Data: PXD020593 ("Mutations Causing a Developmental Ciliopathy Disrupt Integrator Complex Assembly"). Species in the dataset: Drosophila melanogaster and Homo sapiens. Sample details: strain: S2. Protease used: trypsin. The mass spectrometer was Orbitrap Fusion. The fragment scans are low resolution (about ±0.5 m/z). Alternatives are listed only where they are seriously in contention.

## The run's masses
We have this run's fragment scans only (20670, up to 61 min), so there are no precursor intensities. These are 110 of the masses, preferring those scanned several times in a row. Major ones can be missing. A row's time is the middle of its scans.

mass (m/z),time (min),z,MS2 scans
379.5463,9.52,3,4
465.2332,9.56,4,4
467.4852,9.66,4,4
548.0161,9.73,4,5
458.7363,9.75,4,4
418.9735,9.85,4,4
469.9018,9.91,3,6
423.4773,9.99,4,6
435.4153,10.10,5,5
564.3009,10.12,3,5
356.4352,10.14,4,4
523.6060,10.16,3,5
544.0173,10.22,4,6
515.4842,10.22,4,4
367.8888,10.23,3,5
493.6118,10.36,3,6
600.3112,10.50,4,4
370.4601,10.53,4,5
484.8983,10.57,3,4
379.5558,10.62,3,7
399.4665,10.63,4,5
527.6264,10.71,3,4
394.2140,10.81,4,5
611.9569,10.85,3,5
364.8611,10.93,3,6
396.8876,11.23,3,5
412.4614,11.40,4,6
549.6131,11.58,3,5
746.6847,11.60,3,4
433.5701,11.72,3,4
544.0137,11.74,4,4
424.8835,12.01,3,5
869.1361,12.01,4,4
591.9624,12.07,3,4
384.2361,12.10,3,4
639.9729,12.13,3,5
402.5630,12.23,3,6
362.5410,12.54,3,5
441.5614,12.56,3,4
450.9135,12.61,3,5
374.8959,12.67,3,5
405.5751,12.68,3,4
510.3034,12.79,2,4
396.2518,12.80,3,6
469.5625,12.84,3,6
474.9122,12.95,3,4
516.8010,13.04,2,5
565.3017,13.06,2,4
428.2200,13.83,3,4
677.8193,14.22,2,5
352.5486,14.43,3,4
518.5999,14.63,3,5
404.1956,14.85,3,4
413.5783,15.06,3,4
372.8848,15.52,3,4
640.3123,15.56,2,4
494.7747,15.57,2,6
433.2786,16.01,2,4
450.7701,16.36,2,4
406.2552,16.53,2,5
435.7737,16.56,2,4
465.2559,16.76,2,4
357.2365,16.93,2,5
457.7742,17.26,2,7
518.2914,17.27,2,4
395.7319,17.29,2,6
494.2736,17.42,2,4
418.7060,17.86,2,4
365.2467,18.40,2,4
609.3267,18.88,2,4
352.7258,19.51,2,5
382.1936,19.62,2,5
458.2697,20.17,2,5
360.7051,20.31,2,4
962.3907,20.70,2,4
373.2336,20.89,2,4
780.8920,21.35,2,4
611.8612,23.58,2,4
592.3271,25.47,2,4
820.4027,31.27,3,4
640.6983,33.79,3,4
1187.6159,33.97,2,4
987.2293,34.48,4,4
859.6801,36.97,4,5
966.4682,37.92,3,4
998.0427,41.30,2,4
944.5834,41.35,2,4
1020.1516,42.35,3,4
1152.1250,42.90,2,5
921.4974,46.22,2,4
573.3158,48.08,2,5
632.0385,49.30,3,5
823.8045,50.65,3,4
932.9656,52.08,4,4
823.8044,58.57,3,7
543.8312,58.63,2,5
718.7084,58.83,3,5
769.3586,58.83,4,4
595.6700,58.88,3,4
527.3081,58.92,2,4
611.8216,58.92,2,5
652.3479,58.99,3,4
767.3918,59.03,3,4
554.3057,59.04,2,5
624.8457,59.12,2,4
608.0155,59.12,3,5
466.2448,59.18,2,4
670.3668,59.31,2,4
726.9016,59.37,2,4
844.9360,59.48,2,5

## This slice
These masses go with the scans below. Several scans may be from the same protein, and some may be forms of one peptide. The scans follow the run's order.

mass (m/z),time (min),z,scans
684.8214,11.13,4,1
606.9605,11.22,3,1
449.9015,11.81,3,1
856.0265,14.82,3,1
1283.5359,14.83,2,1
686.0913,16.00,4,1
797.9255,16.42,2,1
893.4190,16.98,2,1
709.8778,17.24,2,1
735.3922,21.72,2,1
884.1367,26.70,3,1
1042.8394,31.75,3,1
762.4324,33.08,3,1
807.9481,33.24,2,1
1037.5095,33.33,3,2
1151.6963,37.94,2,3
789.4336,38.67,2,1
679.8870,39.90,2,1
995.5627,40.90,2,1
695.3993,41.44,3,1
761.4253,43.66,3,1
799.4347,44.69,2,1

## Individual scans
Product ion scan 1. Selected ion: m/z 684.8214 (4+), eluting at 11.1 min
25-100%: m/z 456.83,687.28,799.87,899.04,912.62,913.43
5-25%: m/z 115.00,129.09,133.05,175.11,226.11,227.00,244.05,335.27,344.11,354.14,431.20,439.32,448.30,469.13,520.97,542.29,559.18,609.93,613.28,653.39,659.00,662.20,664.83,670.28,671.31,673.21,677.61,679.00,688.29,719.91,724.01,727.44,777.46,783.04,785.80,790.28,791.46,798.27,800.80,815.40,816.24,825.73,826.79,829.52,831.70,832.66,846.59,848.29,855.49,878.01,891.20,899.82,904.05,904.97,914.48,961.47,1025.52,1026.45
Candidate: DQQLNADRDREQEPEPQQQQQR
Chance of being right: 0.99
Assigned peaks: y1 175.11, y3 431.20, y4 559.18, y5 687.28, y6 815.40, y7^2 456.83, b2 244.05, b6 670.28, b11^2 671.31, b13^2 799.87, b14^2 848.29, b16^2 961.47, y4-NH3 542.29, y6-NH3 798.27, b2-H2O 226.11, b3-H2O 354.14, b15-H2O^2 904.05, y7 or b15^2 912.62, y5 13C 688.29, y6 13C 816.24

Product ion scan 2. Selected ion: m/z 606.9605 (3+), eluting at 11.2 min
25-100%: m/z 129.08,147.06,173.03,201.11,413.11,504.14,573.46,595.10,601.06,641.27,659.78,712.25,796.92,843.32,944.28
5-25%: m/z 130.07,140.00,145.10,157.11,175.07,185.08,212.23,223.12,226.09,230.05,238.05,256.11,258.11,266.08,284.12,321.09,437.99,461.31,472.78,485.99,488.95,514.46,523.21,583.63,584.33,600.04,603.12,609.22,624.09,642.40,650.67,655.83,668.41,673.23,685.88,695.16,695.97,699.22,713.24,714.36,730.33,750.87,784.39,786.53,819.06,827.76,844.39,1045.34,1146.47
Candidate: QTAEATATTTMAHTQQK
Chance of being right: 0.99
Assigned peaks: y1 147.06, y4 504.14, y5 641.27, y5^2 321.09, y6 712.25, y7 843.32, y8 944.28, y8^2 472.78, y9 1045.34, y9^2 523.21, y10 1146.47, y11^2 609.22, y12^2 659.78, b2 230.05, b7 673.23, b10^2 488.95, y1-H2O 129.08, y14-H2O^2 750.87, b4-NH3 413.11, b16-H2O^2 827.76, y13^2 or y6-NH3 695.16, precursor-H2O^3 601.06, y5 13C 642.40, y6 13C 713.24, y7 13C 844.39

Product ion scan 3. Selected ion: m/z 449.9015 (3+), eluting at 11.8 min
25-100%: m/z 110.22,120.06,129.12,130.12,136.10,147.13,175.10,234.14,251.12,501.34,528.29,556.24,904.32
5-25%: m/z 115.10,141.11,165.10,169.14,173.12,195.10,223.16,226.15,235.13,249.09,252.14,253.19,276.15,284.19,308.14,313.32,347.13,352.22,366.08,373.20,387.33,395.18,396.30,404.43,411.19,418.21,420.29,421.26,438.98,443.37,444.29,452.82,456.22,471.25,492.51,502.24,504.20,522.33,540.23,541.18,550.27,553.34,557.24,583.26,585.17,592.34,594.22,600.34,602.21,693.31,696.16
Candidate: FQAPPNHPGVQR
Chance of being right: 0.90
Runners-up: LHTSTPQYSVSK [0.05]
Assigned peaks under the best match: y1 175.10, y5 556.24, y6 693.31, y7^2 404.43, y8 904.32, y8^2 452.82, y9^2 501.34, b2 276.15, b3 or y6^2 347.13, imm H 110.22, imm F 120.06, y5 13C 557.24

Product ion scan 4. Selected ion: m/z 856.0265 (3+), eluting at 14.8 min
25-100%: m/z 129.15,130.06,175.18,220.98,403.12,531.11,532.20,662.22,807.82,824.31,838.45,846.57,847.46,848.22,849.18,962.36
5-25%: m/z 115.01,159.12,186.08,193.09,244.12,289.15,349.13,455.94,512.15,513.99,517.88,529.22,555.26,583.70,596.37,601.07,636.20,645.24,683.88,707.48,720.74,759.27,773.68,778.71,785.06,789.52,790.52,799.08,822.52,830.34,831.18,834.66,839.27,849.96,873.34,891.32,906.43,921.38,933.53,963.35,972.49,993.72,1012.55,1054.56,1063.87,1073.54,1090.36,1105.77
Candidate: GYAGGSGGGGGGGGGGGGGGGQQNWMQNNR
Chance of being right: 0.90
Assigned peaks: y2 289.15, y3 403.12, y4 531.11, y5 662.22, y7 962.36, y8 1090.36, b2 220.98, b4 349.13, y5-NH3 645.24, y6-H2O 830.34, b27-H2O^2 1073.54, a9 636.20, y1 or b4^2 175.18, imm W 159.12, y7 13C 963.35

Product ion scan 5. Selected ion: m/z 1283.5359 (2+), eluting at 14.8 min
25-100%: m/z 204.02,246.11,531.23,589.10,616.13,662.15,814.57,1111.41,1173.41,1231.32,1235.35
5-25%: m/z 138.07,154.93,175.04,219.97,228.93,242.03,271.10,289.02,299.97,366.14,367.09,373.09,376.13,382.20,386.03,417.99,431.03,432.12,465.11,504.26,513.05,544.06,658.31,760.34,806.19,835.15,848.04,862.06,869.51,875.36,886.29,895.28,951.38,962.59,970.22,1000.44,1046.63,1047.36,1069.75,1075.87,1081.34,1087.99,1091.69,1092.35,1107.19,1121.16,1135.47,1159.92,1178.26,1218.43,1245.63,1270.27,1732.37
The same neutral mass as scan 4, in a different charge state and at about the same time. Recurring here: scan 4's y2, y4, y5 and y7.
Candidate: GYAGGSGGGGGGGGGGGGGGGQQNWMQNNR
Chance of being right: 0.90
Assigned peaks: y1 175.04, y2 289.02, y4 531.23, y5 662.15, y7 962.59, y9 1218.43, y28^2 1173.41, b12 835.15, y2-H2O 271.10, y3-NH3 386.03, y4-H2O 513.05, b8-H2O 589.10, b11-H2O 760.34, a6 465.11

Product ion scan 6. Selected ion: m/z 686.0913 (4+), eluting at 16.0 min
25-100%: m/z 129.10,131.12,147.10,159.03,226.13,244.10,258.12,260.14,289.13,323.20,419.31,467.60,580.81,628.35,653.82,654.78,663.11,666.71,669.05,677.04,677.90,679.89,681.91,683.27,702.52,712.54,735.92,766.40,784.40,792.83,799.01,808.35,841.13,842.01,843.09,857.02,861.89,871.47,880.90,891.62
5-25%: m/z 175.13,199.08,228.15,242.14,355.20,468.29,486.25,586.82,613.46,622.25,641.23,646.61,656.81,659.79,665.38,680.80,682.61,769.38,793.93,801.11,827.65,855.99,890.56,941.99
Candidate: TGGGGQEHVHTVIMTHDLNNAQSIPK
Chance of being right: 0.90
Assigned peaks: y1 147.10, y2 244.10, y8 871.47, y15^2 841.13, y16^2 891.62, y24^3 861.89, y25^3 880.90, b2 159.03, y1-H2O 129.10, y2-H2O 226.13, a2 131.12, b12^2 or b17-H2O^3 580.81, precursor-H2O^4 681.91

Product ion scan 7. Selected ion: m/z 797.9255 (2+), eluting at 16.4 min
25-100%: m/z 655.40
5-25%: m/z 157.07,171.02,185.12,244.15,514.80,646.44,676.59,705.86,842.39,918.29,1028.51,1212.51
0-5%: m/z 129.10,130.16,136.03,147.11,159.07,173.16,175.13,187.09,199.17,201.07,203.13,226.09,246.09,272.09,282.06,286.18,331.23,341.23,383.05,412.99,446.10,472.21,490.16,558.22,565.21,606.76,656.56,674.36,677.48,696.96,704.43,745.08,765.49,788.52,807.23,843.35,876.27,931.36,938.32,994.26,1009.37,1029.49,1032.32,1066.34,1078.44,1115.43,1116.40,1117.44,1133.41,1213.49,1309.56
Candidate: AITPPSPSVQQSASPK
Chance of being right: 0.99
Assigned peaks: y1 147.11, y2 244.15, y3 331.23, y10 1028.51, y10^2 514.80, y12^2 606.76, y13 1309.56, y13^2 655.40, y14^2 705.86, b2 185.12, b3 286.18, y1-H2O 129.10, y2-H2O 226.09, y5-NH3 472.21, a2 157.07, y10 13C 1029.49

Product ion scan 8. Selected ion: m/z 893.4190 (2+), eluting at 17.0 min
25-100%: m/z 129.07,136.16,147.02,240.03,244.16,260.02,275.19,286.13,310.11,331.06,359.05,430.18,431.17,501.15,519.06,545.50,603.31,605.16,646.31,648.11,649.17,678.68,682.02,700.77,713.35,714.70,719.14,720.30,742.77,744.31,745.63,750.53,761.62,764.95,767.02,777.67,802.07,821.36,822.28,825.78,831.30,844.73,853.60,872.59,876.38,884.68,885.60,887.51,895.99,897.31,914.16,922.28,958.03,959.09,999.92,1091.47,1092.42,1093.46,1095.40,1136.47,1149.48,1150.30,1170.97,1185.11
Candidate: SGDVATC[+57.0215]YADATLADKK
Chance of being right: 0.99
Assigned peaks: y1 147.02, y2 275.19, y10 1095.40, y15^2 821.36, b3 260.02, b4 359.05, b5 430.18, y1-H2O 129.07, a9 897.31, precursor-H2O^2 884.68, imm Y 136.16

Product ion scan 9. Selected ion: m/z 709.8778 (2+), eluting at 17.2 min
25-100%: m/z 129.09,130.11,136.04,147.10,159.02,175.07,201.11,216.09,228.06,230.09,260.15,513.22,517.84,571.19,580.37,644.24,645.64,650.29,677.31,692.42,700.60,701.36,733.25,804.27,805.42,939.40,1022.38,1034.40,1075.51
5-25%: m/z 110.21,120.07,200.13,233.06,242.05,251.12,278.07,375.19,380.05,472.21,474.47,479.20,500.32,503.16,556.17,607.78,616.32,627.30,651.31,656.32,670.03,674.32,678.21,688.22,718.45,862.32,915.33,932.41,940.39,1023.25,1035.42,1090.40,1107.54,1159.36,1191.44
Candidate: INTGTQSTLQDLK
Chance of being right: 0.99
Assigned peaks: y1 147.10, y2 260.15, y3 375.19, y4 503.16, y5 616.32, y7 804.27, y8 932.41, y10 1090.40, y11 1191.44, b2 228.06, b11 1159.36, y1-H2O 129.09, y2-H2O 242.05, y8-NH3 915.33, a2 200.13, precursor-H2O^2 700.60, y7 13C 805.42

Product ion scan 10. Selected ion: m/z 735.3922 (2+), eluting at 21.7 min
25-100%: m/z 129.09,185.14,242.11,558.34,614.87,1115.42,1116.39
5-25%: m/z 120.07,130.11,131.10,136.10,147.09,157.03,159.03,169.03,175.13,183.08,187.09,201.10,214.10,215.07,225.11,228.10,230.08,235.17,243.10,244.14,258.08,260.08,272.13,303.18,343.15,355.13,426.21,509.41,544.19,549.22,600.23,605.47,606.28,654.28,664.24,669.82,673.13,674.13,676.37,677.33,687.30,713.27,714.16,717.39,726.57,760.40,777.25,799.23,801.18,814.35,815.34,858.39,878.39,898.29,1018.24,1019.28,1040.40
Candidate: IQLPC[+57.0215]GGAEGGLVAK
Chance of being right: 0.99
Assigned peaks: y1 147.09, y6 544.19, y10 858.39, y12 1115.42, y12^2 558.34, y13^2 614.87, b2 242.11, b3 355.13, b11 1040.40, y1-H2O 129.09, y2-NH3 201.10, b2-NH3 225.11, a2 214.10, precursor-H2O^2 726.57, y12 13C 1116.39

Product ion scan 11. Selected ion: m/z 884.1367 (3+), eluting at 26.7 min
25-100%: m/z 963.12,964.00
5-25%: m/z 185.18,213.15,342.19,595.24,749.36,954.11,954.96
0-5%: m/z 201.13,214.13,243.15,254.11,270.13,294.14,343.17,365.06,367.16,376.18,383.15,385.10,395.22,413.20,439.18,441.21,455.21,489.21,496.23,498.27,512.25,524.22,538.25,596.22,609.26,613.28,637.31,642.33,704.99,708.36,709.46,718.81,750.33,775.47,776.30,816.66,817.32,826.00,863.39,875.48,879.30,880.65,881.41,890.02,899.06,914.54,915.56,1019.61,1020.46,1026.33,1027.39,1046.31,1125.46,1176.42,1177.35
Candidate: VLEVATIPPVTNQIEC[+57.0215]HPYLTQK
Chance of being right: 0.99
Assigned peaks: y3 376.18, y6 749.36, y13^2 816.66, y15^2 914.54, y16^2 963.12, b2 213.15, b3 342.19, b4 441.21, b10 1019.61, y16-H2O^2 954.11, b6-H2O 595.24, b7-H2O 708.36, a2 185.18, a4 413.20, b6-H2O 13C 596.22, b7-H2O 13C 709.46, b10 13C 1020.46

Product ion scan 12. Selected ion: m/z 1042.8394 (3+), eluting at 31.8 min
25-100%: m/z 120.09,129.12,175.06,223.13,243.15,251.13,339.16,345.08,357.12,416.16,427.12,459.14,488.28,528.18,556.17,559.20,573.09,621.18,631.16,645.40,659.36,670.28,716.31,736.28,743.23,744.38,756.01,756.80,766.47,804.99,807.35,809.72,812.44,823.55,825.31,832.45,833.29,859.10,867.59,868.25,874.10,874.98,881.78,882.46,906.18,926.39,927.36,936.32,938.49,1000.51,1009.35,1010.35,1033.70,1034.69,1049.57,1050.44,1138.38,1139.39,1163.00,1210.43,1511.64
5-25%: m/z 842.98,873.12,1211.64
Candidate: IPLQYYHNNM[+15.9949]TGTNVLLEAMADNNVFK
Chance of being right: 0.90
Assigned peaks: y5 621.18, y6 736.28, y7 807.35, y9 1009.35, y10 1138.38, y16^2 868.25, y19^2 1049.57, b14^2 832.45, b15^2 881.78, y1-H2O 129.12, b13-H2O^2 766.47, b15-H2O^2 873.12, y8 or b16^2 938.49, imm F 120.09

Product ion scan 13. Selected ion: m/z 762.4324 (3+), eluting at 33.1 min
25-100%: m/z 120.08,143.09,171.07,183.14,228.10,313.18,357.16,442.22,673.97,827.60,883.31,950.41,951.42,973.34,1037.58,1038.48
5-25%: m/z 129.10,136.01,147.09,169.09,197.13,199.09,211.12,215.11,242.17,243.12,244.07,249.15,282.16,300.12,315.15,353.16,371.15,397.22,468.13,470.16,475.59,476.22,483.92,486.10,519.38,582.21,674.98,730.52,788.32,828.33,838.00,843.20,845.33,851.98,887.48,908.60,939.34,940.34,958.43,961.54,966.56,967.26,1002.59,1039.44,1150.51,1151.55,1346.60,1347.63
Candidate: VAGIELQDLPVISPLSHEVLR
Chance of being right: 0.99
Assigned peaks: y8 950.41, y9 1037.58, y10 1150.51, y12 1346.60, y12^2 673.97, y13^2 730.52, y14^2 788.32, y15^2 851.98, y16^2 908.60, y17^2 973.34, b2 171.07, b3 228.10, b5 470.16, b9 939.34, a2 143.09, a4 313.18, a5 442.22, y8 13C 951.42, y9 13C 1038.48, y10 13C 1151.55, y12 13C 1347.63

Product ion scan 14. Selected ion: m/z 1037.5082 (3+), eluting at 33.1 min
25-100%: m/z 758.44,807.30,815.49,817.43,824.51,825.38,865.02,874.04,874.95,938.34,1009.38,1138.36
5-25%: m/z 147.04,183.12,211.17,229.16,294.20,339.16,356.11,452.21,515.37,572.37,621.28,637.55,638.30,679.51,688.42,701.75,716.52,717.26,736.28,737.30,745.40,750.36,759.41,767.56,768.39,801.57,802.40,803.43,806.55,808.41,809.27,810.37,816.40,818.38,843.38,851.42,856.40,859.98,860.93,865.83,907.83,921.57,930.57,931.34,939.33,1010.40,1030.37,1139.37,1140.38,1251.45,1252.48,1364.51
Against scan 12, this peptide measures about 15.99 Da lighter. Recurring here: scan 12's y5, y6, y7, y9 and y10. Moved by the same mass, divided by the ion's charge: scan 12's b14^2 to 824.51, b15^2 to 874.04.
Candidate: IPLQYYHNNMTGTNVLLEAMADNNVFK
Chance of being right: 0.99
Assigned peaks: y1 147.04, y2 294.20, y5 621.28, y6 736.28, y7 807.30, y8 938.34, y9 1009.38, y10 1138.36, y11 1251.45, y12 1364.51, b2 211.17, b4 452.21, b8^2 515.37, b9^2 572.37, b11^2 688.42, b12^2 717.26, b13^2 767.56, b14^2 824.51, b15^2 874.04, b16^2 930.57, b13-H2O^2 758.44, b14-H2O^2 815.49, b15-H2O^2 865.02, b16-H2O^2 921.57, a2 183.12, a6 750.36, y6 13C 737.30, y7 13C 808.41, y8 13C 939.33, y9 13C 1010.40, y10 13C 1139.37, y11 13C 1252.48

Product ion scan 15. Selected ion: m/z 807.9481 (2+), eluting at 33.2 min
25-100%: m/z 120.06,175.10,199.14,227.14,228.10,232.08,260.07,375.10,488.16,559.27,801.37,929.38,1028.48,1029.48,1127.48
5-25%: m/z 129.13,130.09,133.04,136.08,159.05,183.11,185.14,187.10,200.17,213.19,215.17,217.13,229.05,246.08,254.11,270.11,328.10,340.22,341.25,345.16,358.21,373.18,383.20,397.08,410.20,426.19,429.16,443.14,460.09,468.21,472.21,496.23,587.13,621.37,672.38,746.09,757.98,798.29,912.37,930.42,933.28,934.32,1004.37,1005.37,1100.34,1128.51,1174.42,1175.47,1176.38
Candidate: C[+57.0215]VDLVVQELSVVVR
Chance of being right: 0.99
Assigned peaks: y1 175.10, y3 373.18, y4 472.21, y5 559.27, y6 672.38, y7 801.37, y8 929.38, y9 1028.48, y10 1127.48, b2 260.07, b3 375.10, b4 488.16, b5 587.13, a1 133.04, a2 232.08, a4 460.09, y8 13C 930.42, y9 13C 1029.48, y10 13C 1128.51

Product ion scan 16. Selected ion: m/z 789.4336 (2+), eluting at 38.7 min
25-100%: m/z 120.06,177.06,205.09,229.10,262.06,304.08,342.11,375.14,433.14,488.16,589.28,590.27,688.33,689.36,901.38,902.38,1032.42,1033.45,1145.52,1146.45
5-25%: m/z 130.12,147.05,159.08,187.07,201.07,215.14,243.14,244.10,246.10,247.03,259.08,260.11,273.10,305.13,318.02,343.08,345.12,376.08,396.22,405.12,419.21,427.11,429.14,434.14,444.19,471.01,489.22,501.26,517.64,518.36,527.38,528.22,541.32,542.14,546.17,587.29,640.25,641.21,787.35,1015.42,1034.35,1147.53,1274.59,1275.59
Candidate: GFVELMNVVTLLDK
Chance of being right: 0.99
Assigned peaks: y1 147.05, y2 262.06, y3 375.14, y4 488.16, y5 589.28, y6 688.33, y7 787.35, y8 901.38, y9 1032.42, y10 1145.52, y11 1274.59, b2 205.09, b3 304.08, b4 433.14, b5 546.17, y9-NH3 1015.42, b2-H2O 187.07, a2 177.06, a4 405.12, imm F 120.06, b4 13C 434.14, y4 13C 489.22, y5 13C 590.27, y6 13C 689.36, y8 13C 902.38, y9 13C 1033.45, y10 13C 1146.45

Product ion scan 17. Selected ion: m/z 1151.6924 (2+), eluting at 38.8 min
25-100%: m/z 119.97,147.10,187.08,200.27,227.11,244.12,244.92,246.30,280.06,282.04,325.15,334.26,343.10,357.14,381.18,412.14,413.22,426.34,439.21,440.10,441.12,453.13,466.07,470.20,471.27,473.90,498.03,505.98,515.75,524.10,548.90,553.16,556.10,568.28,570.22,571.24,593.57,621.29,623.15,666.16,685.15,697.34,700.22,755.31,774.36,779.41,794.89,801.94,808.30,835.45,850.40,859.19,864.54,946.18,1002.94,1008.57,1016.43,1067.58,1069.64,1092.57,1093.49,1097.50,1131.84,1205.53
Candidate: KAIVDKPNIEPSALELKVLPK
Chance of being right: 0.50
Runners-up: LLSGVTIAQGGVLPNIQAVLLPK picked at isotope +1 [0.05]; other [0.45]
Assigned peaks under the best match: y1 147.10, y2 244.12, y3 357.14, y6 697.34, y10 1097.50, y17^2 946.18, b2 200.27, b4 412.14, b11 1205.53

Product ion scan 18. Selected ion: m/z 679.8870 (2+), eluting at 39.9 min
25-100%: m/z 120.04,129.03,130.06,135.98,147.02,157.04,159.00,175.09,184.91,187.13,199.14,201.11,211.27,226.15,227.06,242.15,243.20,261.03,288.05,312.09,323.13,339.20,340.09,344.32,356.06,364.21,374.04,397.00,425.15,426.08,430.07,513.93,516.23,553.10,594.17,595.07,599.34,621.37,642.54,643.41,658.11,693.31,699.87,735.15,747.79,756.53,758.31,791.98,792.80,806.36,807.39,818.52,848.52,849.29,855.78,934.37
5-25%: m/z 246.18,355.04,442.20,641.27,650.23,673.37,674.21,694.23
Candidate: [-17.0265]-QSLLQLVGYINK
Chance of being right: 0.99
Assigned peaks: y1 147.02, y2 261.03, y3 374.04, y5 594.17, y6 693.31, y7 806.36, y8 934.37, b3 312.09, b4 425.15, b5 553.10, y1-H2O 129.03, imm Y 135.98, y6 13C 694.23, y7 13C 807.39

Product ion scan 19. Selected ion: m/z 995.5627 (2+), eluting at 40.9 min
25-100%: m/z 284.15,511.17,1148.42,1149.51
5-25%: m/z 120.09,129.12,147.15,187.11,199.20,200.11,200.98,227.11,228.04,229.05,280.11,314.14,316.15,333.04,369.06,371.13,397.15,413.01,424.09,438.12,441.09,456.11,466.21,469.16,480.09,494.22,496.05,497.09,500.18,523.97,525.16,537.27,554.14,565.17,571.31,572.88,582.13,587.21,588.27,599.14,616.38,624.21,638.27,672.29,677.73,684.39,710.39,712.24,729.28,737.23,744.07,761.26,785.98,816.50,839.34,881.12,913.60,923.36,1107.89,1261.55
Candidate: LLGLNAFLPQWLINSYK
Chance of being right: 0.99
Assigned peaks: y5 624.21, y6 737.23, y7 923.36, y9 1148.42, y10 1261.55, b2 227.11, b3 284.15, b6 582.13, b7 729.28, b5-NH3 494.22, b6-NH3 565.17, b7-NH3 712.24, b4 or y3 397.15, y4 or b5 511.17, imm F 120.09, y9 13C 1149.51

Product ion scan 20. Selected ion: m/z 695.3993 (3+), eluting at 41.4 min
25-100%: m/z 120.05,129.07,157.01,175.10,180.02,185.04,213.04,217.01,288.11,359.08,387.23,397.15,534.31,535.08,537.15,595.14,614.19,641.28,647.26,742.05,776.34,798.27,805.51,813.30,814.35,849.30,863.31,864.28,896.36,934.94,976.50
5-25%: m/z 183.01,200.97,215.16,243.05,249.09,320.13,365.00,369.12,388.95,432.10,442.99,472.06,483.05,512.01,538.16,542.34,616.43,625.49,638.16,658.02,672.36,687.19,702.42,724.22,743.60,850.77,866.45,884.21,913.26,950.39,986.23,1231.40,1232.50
Candidate: VLPFPGIEPSALSEIFVLR
Chance of being right: 0.99
Assigned peaks: y1 175.10, y2 288.11, y3 387.23, y4 534.31, y5 647.26, y6 776.34, y6^2 388.95, y7 863.31, y8 976.50, y11^2 616.43, y15^2 814.35, b2 213.04, b7 724.22, b9 950.39, b16^2 849.30, y1-H2O 157.01, y3-H2O 369.12, a2 185.04, imm F 120.05, y7 13C 864.28

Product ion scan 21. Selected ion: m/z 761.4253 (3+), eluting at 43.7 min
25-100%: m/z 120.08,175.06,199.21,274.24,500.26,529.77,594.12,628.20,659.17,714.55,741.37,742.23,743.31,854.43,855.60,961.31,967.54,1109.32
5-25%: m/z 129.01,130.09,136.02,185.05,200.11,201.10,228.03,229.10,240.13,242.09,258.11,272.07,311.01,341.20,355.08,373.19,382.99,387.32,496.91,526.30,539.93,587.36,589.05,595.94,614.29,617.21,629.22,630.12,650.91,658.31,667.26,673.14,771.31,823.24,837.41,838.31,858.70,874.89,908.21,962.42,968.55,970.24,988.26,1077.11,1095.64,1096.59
Candidate: LLTENDATEAEQLLLQLLVR
Chance of being right: 0.99
Assigned peaks: y1 175.06, y2 274.24, y4 500.26, y5 628.20, y6 741.37, y7 854.43, y8 967.54, y9 1095.64, b10^2 529.77, b11^2 594.12, b12^2 658.31, b14^2 771.31, y7-NH3 837.41, a2 199.21, y5 13C 629.22, y6 13C 742.23, y8 13C 968.55

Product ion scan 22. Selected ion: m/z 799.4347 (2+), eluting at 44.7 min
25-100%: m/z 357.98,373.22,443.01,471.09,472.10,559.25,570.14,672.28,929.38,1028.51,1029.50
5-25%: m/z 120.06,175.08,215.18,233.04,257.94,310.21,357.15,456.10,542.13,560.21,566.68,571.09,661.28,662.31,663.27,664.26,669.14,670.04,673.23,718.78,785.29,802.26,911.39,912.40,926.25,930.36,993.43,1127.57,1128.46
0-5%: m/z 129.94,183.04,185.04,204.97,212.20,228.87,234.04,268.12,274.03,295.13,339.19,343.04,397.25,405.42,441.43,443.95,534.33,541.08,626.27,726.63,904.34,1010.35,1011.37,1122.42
Relative to scan 15, this peptide measures about 17.03 Da lighter. Shared peaks include that scan's y1, y3, y5, y6, y8, y9 and y10. Shifted by that mass: scan 15's b3 to 357.98, b4 to 471.09, b5 to 570.14.
Candidate: C[+39.9949]VDLVVQELSVVVR
Chance of being right: 0.70
Runners-up: other [0.30]
Assigned peaks: y1 175.08, y2 274.03, y3 373.22, y5 559.25, y6 672.28, y8 929.38, y9 1028.51, y10 1127.57, b3 357.98, b4 471.09, b5 570.14, b6 669.14, b8 926.25, y8-H2O 911.39, y8-NH3 912.40, a4 443.01, y5 13C 560.21, b5 13C 571.09, b6 13C 670.04, y6 13C 673.23, y8 13C 930.36, y9 13C 1029.50, y10 13C 1128.46

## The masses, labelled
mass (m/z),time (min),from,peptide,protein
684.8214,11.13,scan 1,DQQLNADRDREQEPEPQQQQQR,e(y)3
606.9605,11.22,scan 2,QTAEATATTTMAHTQQK,Psc
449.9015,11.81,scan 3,FQAPPNHPGVQR,CC8
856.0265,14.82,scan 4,GYAGGSGGGGGGGGGGGGGGGQQNWMQNNR,GM15464p (C7LAA5)
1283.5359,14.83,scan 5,GYAGGSGGGGGGGGGGGGGGGQQNWMQNNR,GM15464p (C7LAA5)
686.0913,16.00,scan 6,TGGGGQEHVHTVIMTHDLNNAQSIPK,e(y)3
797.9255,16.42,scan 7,AITPPSPSVQQSASPK,Psc
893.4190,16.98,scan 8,SGDVATC[+57.0215]YADATLADKK,Gale
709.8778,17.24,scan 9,INTGTQSTLQDLK,Nup160
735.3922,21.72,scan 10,IQLPC[+57.0215]GGAEGGLVAK,e(y)3
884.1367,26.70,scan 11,VLEVATIPPVTNQIEC[+57.0215]HPYLTQK,Ar1
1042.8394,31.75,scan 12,IPLQYYHNNM[+15.9949]TGTNVLLEAMADNNVFK,Gale
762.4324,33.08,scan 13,VAGIELQDLPVISPLSHEVLR,Rbcn-3A
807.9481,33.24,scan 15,C[+57.0215]VDLVVQELSVVVR,shi
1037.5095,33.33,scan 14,IPLQYYHNNMTGTNVLLEAMADNNVFK,Gale
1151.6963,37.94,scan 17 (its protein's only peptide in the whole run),KAIVDKPNIEPSALELKVLPK (only a guess),"La2, if the peptide is right (rests on one peptide)"
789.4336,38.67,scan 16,GFVELMNVVTLLDK,Nup160
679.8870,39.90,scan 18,[-17.0265]-QSLLQLVGYINK,Nup160
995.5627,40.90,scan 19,LLGLNAFLPQWLINSYK,Nup160
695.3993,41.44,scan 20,VLPFPGIEPSALSEIFVLR,Rbcn-3A
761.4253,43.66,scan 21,LLTENDATEAEQLLLQLLVR,Rif1
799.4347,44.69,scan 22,C[+39.9949]VDLVVQELSVVVR (uncertain),"shi, if the peptide is right"

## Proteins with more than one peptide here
- Scans 1, 6 and 10: 3 peptides of Supporter of activation of yellow protein (e(y)3, Q9VWF2). These scans cover residues 77-98, 212-226 and 387-412 of its 2006 residues.
- Scans 2 and 7: 2 peptides of Polycomb group protein Psc (Psc, P35820). These scans cover residues 18-34 and 722-737 of its 1601 residues.
- Scans 8, 12 and 14: 2 peptides of UDP-glucose 4-epimerase (Gale, Q9W0P5). These scans cover residues 101-127 and 304-320 of its 350 residues.
- Scans 9, 16, 18 and 19: 4 peptides of Nuclear pore complex protein Nup160 homolog (Nup160, Q9VKJ3). These scans cover residues 30-42, 557-570, 808-819 and 1278-1294 of its 1411 residues.
- Scans 13 and 20: 2 peptides of Uncharacterized protein DmX (Rbcn-3A, Q24593). These scans cover residues 2568-2586 and 2906-2926 of its 3429 residues.